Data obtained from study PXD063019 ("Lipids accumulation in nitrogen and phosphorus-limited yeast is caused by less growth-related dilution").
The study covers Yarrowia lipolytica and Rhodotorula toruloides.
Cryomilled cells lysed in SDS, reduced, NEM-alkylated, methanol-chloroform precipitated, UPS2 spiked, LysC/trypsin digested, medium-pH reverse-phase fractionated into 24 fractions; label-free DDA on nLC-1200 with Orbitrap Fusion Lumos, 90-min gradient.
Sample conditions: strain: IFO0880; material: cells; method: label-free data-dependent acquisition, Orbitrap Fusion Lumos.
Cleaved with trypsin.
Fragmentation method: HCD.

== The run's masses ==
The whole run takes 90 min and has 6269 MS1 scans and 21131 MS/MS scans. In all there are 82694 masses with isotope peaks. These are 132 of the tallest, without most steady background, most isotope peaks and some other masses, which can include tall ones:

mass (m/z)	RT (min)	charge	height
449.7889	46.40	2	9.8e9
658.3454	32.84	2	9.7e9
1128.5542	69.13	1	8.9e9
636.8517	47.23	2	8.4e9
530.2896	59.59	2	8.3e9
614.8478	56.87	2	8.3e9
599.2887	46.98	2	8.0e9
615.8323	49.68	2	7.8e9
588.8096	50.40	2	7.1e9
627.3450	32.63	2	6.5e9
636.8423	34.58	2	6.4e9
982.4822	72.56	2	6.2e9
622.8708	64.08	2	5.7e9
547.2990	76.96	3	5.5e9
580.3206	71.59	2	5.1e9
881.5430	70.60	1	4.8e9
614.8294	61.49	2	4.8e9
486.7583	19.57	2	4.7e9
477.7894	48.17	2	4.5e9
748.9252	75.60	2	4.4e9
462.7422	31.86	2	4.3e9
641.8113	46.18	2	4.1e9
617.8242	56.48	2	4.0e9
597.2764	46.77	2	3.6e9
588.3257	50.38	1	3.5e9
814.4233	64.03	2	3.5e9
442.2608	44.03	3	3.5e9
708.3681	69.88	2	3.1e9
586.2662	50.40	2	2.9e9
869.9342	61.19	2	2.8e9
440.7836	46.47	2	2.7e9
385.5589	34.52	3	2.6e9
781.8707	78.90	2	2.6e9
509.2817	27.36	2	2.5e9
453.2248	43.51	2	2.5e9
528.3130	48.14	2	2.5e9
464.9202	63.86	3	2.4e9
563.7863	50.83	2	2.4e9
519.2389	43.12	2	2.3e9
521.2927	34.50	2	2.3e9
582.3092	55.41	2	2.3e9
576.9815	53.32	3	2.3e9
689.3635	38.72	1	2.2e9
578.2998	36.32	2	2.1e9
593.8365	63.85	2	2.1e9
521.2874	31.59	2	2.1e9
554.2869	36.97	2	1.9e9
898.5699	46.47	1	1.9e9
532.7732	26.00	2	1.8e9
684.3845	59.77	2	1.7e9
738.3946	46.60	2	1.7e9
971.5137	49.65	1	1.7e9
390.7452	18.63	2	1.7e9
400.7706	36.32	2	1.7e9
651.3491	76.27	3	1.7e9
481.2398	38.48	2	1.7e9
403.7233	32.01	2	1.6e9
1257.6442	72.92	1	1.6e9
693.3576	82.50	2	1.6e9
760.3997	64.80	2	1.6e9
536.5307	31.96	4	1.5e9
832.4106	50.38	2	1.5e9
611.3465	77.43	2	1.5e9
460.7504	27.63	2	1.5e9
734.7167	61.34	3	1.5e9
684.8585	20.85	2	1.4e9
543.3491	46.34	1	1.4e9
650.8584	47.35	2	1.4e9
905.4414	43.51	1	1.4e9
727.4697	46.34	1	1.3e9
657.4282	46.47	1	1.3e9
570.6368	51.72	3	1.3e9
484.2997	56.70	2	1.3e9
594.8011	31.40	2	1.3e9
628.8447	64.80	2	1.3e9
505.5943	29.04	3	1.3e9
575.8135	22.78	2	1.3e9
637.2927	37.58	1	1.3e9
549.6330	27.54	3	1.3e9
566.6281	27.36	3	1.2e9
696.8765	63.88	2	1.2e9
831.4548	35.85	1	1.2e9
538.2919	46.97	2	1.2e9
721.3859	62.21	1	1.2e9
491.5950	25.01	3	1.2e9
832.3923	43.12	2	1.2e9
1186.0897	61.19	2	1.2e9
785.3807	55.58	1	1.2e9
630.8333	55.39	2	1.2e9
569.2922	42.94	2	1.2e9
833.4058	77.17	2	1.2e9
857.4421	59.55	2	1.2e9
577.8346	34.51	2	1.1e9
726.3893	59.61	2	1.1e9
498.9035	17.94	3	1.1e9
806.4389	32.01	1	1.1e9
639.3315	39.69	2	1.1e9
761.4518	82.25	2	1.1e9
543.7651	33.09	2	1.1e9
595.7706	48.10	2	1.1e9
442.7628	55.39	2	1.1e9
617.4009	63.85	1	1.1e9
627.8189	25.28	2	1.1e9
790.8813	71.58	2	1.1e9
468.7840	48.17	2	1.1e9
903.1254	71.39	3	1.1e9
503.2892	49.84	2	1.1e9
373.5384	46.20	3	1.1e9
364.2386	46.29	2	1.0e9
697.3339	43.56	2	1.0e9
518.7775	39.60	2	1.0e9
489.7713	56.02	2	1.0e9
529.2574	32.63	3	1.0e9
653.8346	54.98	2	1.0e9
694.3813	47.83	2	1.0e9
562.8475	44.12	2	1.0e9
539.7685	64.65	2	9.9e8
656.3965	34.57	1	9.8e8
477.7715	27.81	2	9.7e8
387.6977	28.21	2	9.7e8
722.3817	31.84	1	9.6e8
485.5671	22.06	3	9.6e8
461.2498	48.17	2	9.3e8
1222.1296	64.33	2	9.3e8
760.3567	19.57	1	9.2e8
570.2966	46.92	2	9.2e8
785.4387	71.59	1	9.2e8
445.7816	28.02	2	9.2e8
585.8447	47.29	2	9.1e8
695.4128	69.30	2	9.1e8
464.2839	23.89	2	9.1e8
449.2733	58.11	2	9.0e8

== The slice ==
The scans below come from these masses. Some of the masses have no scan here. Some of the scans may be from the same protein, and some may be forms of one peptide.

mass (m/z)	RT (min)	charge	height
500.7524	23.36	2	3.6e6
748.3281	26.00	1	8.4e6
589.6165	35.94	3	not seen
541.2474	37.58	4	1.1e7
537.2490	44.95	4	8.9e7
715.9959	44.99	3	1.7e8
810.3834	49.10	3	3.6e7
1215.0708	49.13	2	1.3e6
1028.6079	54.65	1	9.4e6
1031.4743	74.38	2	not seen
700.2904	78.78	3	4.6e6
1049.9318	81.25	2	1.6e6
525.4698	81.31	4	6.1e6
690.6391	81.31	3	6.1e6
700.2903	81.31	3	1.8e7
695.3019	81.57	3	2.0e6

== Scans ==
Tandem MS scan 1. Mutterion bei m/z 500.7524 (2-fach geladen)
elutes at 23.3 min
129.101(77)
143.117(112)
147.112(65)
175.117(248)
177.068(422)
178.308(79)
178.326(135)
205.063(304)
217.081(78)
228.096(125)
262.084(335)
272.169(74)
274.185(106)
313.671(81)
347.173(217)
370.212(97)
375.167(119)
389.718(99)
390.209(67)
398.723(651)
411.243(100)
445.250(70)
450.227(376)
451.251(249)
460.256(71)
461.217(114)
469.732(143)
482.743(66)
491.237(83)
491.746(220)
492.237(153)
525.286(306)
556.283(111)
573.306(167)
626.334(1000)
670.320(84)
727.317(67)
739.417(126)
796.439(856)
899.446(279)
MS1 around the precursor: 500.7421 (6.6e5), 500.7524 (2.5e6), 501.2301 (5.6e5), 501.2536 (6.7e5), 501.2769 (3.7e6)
Shortlist:
#1 TCGLTNHVR - 0.99
From: a variant or close relative of GDP-mannose 4,6 dehydratase (AAT19DRAFT_10989, A0A2S9ZYL1)
Annotated peaks: 626.334 is y5 | 796.439 is y7 | 398.723 is y7^2 | 177.068 is a2 | 450.227 is y8^2 | 262.084 is b3 | 525.286 is y4 | 205.063 is b2 | 899.446 is y8 | 175.117 is y1 | 491.746 is precursor-H2O^2 | 347.173 is a4 | 492.237 is precursor-NH3^2 | 739.417 is y6 | 375.167 is b4 | 274.185 is y2 | 411.243 is y3 | 389.718 is y7-H2O^2 | 370.212 is y6^2 | 313.671 is y5^2 | 727.317 is b7 | 390.209 is y7-NH3^2

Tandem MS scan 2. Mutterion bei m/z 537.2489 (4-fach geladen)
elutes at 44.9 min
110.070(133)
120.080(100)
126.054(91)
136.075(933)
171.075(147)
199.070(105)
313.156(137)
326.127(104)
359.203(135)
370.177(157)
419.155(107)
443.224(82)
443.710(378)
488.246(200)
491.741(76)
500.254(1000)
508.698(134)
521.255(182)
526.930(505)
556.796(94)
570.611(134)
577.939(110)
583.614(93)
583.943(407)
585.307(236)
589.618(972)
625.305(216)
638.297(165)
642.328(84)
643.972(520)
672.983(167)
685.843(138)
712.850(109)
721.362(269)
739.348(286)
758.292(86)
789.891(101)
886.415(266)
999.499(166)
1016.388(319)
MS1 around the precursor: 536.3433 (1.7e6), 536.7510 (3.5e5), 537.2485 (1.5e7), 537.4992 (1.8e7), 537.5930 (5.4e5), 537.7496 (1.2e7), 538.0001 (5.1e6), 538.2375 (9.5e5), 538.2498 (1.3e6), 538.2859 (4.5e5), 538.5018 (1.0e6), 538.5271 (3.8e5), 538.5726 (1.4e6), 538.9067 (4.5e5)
Shortlist:
#1 ESYGMHASNGILFNHESPR - 0.99
From: a variant or close relative of GDP-mannose 4,6 dehydratase (AAT19DRAFT_10989, A0A2S9ZYL1)
Annotated peaks: 500.254 is y8^2 | 589.618 is y16^3 | 136.075 is imm Y | 643.972 is y17^3 | 526.930 is y14^3 | 443.710 is y7^2 | 1016.388 is b10-H2O | 739.348 is y6 | 721.362 is y13^2 | 886.415 is y7 | 585.307 is y10^2 | 625.305 is y5 | 488.246 is y4 | 672.983 is y18^3 | 999.499 is y8 | 370.177 is y6^2 | 685.843 is y12^2 | 313.156 is y5^2 | 359.203 is y3 | 570.611 is y15^3 | 508.698 is b10-H2O^2 | 110.070 is imm H | 712.850 is y13-NH3^2 | 419.155 is b4-H2O | 199.070 is b2-H2O | 326.127 is int GMH | 789.891 is y14^2 | 120.080 is imm F | 556.796 is y9^2 | 758.292 is b7-H2O | 642.328 is y11^2 | 491.741 is y8-NH3^2

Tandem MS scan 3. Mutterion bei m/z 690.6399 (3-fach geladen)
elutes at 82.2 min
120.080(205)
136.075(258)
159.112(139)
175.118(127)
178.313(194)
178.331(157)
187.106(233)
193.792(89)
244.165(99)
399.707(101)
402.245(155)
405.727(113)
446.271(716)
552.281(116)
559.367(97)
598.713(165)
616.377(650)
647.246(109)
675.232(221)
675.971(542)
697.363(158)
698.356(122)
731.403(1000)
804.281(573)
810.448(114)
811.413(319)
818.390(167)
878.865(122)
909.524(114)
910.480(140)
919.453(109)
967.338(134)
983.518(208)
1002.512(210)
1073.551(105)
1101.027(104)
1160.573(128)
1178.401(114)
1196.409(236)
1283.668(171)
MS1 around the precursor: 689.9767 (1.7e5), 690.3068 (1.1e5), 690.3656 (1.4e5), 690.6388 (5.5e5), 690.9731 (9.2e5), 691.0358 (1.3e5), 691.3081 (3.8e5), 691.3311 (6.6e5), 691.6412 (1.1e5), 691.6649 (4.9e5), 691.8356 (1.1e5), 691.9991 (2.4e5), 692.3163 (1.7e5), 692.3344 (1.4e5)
Shortlist:
#1 VSFDMAEYTGDVDGLGTLR with an aluminium ion in place of three protons (+23.958 Da); the site is not settled - 0.90
From: GDP-mannose 4,6 dehydratase (AAT19DRAFT_10989, A0A2S9ZYL1)
Annotated peaks: 731.403 is y7 | 446.271 is y4 | 616.377 is y6 | 804.281 is b7 | 136.075 is imm Y | 187.106 is b2 | 675.232 is b6 | 1002.512 is y10 | 120.080 is imm F | 159.112 is a2 | 967.338 is b8 | 175.118 is y1 | 552.281 is y11^2 | 559.367 is y5

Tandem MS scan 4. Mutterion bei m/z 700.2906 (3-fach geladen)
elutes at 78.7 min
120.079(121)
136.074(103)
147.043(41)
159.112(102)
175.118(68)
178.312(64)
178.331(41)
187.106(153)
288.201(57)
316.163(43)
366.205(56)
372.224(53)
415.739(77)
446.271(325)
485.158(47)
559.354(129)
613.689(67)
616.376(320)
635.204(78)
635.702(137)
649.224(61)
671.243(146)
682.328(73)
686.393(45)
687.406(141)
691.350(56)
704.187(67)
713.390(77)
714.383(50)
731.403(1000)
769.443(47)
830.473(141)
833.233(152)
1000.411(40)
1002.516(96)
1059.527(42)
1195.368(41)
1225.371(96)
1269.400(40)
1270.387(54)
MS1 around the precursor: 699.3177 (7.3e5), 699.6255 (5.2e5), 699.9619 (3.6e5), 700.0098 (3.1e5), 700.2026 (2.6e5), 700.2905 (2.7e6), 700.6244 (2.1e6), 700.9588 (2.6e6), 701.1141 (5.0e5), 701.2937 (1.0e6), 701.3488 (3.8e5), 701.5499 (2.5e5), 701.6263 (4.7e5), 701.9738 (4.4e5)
Against scan 3, this peptide measures about 28.95 Da heavier. Recurring here: that scan's b2, y1, y4, y5, y6, y7 and y10. Shifted by that mass: that scan's b7 to 833.233.
Shortlist:
#1 VSFDMAEYTGDVDGLGTLR and an iron(III) ion in place of three protons (+52.911 Da), position not fixed by the fragments - 0.90
From: GDP-mannose 4,6 dehydratase (AAT19DRAFT_10989, A0A2S9ZYL1)
Annotated peaks: 731.403 is y7 | 446.271 is y4 | 616.376 is y6 | 187.106 is b2 | 833.233 is b7 | 830.473 is y8 | 559.354 is y5 | 120.079 is imm F | 136.074 is imm Y | 159.112 is a2 | 1002.516 is y10 | 713.390 is y7-H2O | 415.739 is y8^2 | 175.118 is y1 | 288.201 is y2 | 366.205 is y7^2 | 372.224 is y3-NH3 | 714.383 is y7-NH3 | 316.163 is b3-H2O | 1269.400 is b11

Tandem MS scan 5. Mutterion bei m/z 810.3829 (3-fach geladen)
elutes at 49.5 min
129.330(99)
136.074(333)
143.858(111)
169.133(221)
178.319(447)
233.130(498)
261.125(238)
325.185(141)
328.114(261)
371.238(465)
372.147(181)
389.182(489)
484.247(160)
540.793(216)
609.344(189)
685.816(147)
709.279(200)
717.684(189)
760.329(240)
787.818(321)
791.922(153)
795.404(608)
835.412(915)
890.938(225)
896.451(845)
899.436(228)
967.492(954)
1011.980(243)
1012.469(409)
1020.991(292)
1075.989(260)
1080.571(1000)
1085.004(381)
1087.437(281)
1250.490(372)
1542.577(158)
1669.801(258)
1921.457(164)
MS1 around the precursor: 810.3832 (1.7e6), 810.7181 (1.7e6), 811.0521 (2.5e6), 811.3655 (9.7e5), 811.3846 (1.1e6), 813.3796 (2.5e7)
Shortlist:
#1 M(+15.99)LQQDQPDDYVLATGETHPVR - 0.99
From: a variant or close relative of GDP-mannose 4,6 dehydratase (AAT19DRAFT_10989, A0A2S9ZYL1)
Annotated peaks: 1080.571 is y10 | 967.492 is y9 | 835.412 is y15^2 | 896.451 is y8 | 795.404 is y7 | 233.130 is a2 | 389.182 is b3 | 371.238 is y3 | 1012.469 is y18-NH3^2 | 1085.004 is y19^2 | 1250.490 is b10 | 136.074 is imm Y | 1020.991 is y18^2 | 1087.437 is b9 | 328.114 is int PDD | 1075.989 is y19-H2O^2 | 1669.801 is y15 | 1011.980 is y18-H2O^2 | 760.329 is b6 | 261.125 is b2 | 899.436 is y16^2 | 540.793 is y10^2 | 609.344 is y5 | 372.147 is int QQD | 484.247 is y9^2 | 325.185 is b3-CH4SO

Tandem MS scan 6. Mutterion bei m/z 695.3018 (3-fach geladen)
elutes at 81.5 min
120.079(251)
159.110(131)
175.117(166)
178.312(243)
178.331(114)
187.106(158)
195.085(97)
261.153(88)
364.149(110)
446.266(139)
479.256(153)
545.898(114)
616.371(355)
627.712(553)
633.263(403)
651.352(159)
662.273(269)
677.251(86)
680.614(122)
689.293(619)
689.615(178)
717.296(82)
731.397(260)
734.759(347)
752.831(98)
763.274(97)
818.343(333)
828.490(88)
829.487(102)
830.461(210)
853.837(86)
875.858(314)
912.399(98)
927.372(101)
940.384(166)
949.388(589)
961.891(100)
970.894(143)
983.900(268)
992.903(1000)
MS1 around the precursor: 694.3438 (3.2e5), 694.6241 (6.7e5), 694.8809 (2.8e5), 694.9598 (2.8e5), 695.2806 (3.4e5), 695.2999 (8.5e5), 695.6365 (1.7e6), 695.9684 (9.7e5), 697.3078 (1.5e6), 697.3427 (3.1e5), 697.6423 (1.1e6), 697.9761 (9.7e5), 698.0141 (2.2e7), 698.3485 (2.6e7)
Compared with scan 3, this peptide measures about 13.99 Da heavier. Shared peaks include scan 3's b2, y1, y4, y6 and y7.
Shortlist:
#1 VSFDMAEYTGDVDGLGTLR + a calcium ion in place of two protons (+37.947 Da) (site open) - 0.90
From: GDP-mannose 4,6 dehydratase (AAT19DRAFT_10989, A0A2S9ZYL1)
Annotated peaks: 992.903 is y18^2 | 689.293 is precursor-H2O^3 | 949.388 is y17^2 | 633.263 is b6-H2O | 616.371 is y6 | 818.343 is y15^2 | 875.858 is y16^2 | 662.273 is y18^3 | 983.900 is y18-H2O^2 | 731.397 is y7 | 120.079 is imm F | 830.461 is y8 | 689.615 is precursor-NH3^3 | 175.117 is y1 | 940.384 is y17-H2O^2 | 187.106 is b2 | 446.266 is y4 | 159.110 is a2

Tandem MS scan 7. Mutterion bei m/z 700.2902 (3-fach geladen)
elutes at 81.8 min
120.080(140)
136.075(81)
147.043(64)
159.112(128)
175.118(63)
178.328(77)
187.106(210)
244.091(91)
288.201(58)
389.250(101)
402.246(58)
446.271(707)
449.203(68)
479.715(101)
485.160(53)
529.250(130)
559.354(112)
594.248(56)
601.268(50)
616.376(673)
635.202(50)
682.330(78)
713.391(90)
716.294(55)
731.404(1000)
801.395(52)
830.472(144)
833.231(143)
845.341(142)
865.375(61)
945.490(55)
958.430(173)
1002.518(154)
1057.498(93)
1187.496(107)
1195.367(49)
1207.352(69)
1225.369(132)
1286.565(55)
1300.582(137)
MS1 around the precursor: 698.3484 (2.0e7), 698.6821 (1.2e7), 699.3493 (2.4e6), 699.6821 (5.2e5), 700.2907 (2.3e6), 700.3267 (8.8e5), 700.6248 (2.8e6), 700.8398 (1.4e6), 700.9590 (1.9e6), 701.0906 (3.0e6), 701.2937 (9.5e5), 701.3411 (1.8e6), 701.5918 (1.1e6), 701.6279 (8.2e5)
Same precursor as scan 4, but 3 min later. The peaks in common include scan 4's y1, y2, y4, y5, y6, y7, y8 and y10.
Shortlist:
#1 VSFDMAEYTGDVDGLGTLR and an iron(III) ion in place of three protons (+52.911 Da), position not fixed by the fragments - 0.90
From: GDP-mannose 4,6 dehydratase (AAT19DRAFT_10989, A0A2S9ZYL1)
Annotated peaks: 731.404 is y7 | 446.271 is y4 | 616.376 is y6 | 187.106 is b2 | 1002.518 is y10 | 830.472 is y8 | 833.231 is b7 | 120.080 is imm F | 159.112 is a2 | 559.354 is y5 | 389.250 is y3 | 713.391 is y7-H2O | 136.075 is imm Y | 449.203 is b4 | 175.118 is y1 | 288.201 is y2 | 945.490 is y9

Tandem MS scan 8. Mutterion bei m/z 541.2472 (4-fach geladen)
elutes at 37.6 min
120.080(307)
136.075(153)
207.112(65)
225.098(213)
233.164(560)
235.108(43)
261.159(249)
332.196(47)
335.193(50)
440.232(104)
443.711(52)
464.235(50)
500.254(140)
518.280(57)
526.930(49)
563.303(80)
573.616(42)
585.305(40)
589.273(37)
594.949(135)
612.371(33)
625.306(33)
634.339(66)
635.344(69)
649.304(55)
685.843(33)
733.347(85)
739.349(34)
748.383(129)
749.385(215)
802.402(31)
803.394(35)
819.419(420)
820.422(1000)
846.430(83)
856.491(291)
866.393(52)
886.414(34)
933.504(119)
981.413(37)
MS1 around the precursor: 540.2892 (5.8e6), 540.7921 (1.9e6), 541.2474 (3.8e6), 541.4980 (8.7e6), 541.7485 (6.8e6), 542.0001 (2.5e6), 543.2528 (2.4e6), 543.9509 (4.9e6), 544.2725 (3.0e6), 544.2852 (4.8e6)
Compared with scan 2, this peptide measures about 15.99 Da heavier. Shared peaks include that scan's y5, y6, y7, y7^2, y8^2, y10^2, y12^2 and y14^3. Moved by the same mass, divided by the ion's charge: that scan's y16^3 to 594.949, y17^3 to 649.304.
Shortlist:
#1 ESYGM(+15.99)HASNGILFNHESPR - 0.99
From: a variant or close relative of GDP-mannose 4,6 dehydratase (AAT19DRAFT_10989, A0A2S9ZYL1)
Annotated peaks: 120.080 is imm F | 136.075 is imm Y | 500.254 is y8^2 | 594.949 is y16^3 | 649.304 is y17^3 | 443.711 is y7^2 | 526.930 is y14^3 | 585.305 is y10^2 | 739.349 is y6 | 886.414 is y7 | 625.306 is y5 | 685.843 is y12^2
Probably mixed in: FLANAVESTK/2 at m/z 540.29, with 261.159 is b2 | 332.196 is b3 | 335.193 is y3 | 464.235 is y4 | 563.303 is y5 | 634.339 is y6 | 748.383 is y7 | 819.419 is y8

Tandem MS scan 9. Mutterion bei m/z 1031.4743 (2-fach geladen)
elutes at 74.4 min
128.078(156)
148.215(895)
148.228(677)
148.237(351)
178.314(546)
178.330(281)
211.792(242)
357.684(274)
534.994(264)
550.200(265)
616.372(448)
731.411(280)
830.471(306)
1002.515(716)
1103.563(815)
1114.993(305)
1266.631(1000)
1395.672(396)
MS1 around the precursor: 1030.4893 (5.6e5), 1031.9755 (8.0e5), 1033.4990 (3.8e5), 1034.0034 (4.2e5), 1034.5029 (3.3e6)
Compared with scan 3, this peptide measures about 7.96 Da lighter. Recurring here: scan 3's y6, y7 and y10.
Shortlist:
#1 VSFDM(+15.99)AEYTGDVDGLGTLR - 0.90
From: GDP-mannose 4,6 dehydratase (AAT19DRAFT_10989, A0A2S9ZYL1)
Annotated peaks: 1266.631 is y12 | 1103.563 is y11 | 1002.515 is y10 | 616.372 is y6 | 1395.672 is y13 | 830.471 is y8 | 731.411 is y7

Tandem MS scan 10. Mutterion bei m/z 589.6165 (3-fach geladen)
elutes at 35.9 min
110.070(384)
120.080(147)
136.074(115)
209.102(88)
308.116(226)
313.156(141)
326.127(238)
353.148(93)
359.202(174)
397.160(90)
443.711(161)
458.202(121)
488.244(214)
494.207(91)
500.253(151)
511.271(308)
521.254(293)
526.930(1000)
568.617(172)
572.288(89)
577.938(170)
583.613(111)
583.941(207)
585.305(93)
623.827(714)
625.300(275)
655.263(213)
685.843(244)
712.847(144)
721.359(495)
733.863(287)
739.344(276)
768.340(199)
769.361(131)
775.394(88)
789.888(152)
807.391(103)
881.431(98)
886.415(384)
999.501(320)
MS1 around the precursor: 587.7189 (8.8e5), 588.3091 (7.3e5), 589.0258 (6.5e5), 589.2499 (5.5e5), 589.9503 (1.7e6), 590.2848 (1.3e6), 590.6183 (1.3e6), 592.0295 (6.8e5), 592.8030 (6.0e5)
Against scan 2, the neutral mass is about 379.14 Da lighter. Shared peaks include scan 2's y7^2, y8, y8^2, y10^2, y12^2, y13^2, y14^2 and y14^3.
Shortlist:
#1 GMHASNGILFNHESPR - 0.99
From: a variant or close relative of GDP-mannose 4,6 dehydratase (AAT19DRAFT_10989, A0A2S9ZYL1)
Annotated peaks: 526.930 is y14^3 | 721.359 is y13^2 | 110.070 is imm H | 886.415 is y7 | 999.501 is y8 | 739.344 is y6 | 625.300 is y5 | 685.843 is y12^2 | 326.127 is b3 | 308.116 is b3-H2O | 488.244 is y4 | 655.263 is b7 | 583.941 is precursor-NH3^3 | 768.340 is b8 | 359.202 is y3 | 443.711 is y7^2 | 789.888 is y14^2 | 500.253 is y8^2 | 120.080 is imm F | 712.847 is y13-NH3^2 | 313.156 is y5^2 | 583.613 is precursor-H2O^3 | 881.431 is b9 | 585.305 is y10^2 | 397.160 is b4 | 209.102 is int HA

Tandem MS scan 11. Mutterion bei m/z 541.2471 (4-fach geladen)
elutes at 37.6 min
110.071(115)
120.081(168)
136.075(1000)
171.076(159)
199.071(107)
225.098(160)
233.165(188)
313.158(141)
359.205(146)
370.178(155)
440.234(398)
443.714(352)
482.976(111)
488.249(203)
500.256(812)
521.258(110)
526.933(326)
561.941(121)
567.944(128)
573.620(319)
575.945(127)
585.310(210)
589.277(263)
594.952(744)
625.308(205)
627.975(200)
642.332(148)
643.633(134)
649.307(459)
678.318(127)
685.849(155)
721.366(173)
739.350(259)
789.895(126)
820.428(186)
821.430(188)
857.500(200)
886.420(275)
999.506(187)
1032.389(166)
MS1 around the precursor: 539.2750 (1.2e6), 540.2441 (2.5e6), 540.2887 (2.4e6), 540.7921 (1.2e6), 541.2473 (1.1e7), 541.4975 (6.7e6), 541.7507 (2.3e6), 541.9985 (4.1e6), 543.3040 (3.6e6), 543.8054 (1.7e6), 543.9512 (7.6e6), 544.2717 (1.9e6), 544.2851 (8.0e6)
The same precursor as scan 8 and at about the same time. The peaks in common include that scan's y7, y7^2, y8^2, y10^2, y12^2, y14^3, y16^3 and y17^3.
Shortlist:
#1 ESYGM(+15.99)HASNGILFNHESPR - 0.99
From: a variant or close relative of GDP-mannose 4,6 dehydratase (AAT19DRAFT_10989, A0A2S9ZYL1)
Annotated peaks: 136.075 is imm Y | 500.256 is y8^2 | 594.952 is y16^3 | 649.307 is y17^3 | 443.714 is y7^2 | 526.933 is y14^3 | 886.420 is y7 | 739.350 is y6 | 585.310 is y10^2 | 625.308 is y5 | 488.249 is y4 | 999.506 is y8 | 721.366 is y13^2 | 120.081 is imm F | 1032.389 is b10-H2O | 370.178 is y6^2 | 685.849 is y12^2 | 642.332 is y11^2 | 359.205 is y3 | 313.158 is y5^2 | 575.945 is y15^3 | 678.318 is y18^3 | 789.895 is y14^2 | 110.071 is imm H | 199.071 is b2-H2O

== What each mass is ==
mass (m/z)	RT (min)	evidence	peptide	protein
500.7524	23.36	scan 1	TCGLTNHVR	a variant or close relative of GDP-mannose 4,6 dehydratase (A0A2S9ZYL1)
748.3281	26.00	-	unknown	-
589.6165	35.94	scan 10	GMHASNGILFNHESPR	a variant or close relative of GDP-mannose 4,6 dehydratase (A0A2S9ZYL1)
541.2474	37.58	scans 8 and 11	ESYGM(+15.99)HASNGILFNHESPR	a variant or close relative of GDP-mannose 4,6 dehydratase (A0A2S9ZYL1)
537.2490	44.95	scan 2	ESYGMHASNGILFNHESPR	a variant or close relative of GDP-mannose 4,6 dehydratase (A0A2S9ZYL1)
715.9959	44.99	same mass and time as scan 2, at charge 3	ESYGMHASNGILFNHESPR	a variant or close relative of GDP-mannose 4,6 dehydratase (A0A2S9ZYL1)
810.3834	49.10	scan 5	M(+15.99)LQQDQPDDYVLATGETHPVR	a variant or close relative of GDP-mannose 4,6 dehydratase (A0A2S9ZYL1)
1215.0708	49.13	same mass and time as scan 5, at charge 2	M(+15.99)LQQDQPDDYVLATGETHPVR	a variant or close relative of GDP-mannose 4,6 dehydratase (A0A2S9ZYL1)
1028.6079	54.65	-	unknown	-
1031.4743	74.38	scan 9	VSFDM(+15.99)AEYTGDVDGLGTLR	GDP-mannose 4,6 dehydratase (A0A2S9ZYL1)
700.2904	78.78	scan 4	VSFDMAEYTGDVDGLGTLR, carrying an iron(III) ion in place of three protons (+52.911 Da) at an undetermined site	GDP-mannose 4,6 dehydratase (A0A2S9ZYL1)
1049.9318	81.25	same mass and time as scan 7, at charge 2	VSFDMAEYTGDVDGLGTLR, carrying an iron(III) ion in place of three protons (+52.911 Da) at an undetermined site	GDP-mannose 4,6 dehydratase (A0A2S9ZYL1)
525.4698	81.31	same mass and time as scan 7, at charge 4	VSFDMAEYTGDVDGLGTLR + an iron(III) ion in place of three protons (+52.911 Da) (site open)	GDP-mannose 4,6 dehydratase (A0A2S9ZYL1)
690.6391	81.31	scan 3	VSFDMAEYTGDVDGLGTLR, carrying an aluminium ion in place of three protons (+23.958 Da) at an undetermined site	GDP-mannose 4,6 dehydratase (A0A2S9ZYL1)
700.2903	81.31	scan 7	VSFDMAEYTGDVDGLGTLR plus an iron(III) ion in place of three protons (+52.911 Da), site not determined	GDP-mannose 4,6 dehydratase (A0A2S9ZYL1)
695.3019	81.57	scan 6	VSFDMAEYTGDVDGLGTLR with a calcium ion in place of two protons (+37.947 Da) (unlocalised)	GDP-mannose 4,6 dehydratase (A0A2S9ZYL1)

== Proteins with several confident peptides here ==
- Scans 1, 2, 3, 4, 5, 6, 7, 8, 9, 10 and 11: 5 peptides of GDP-mannose 4,6 dehydratase (AAT19DRAFT_10989, A0A2S9ZYL1) or of its close relatives.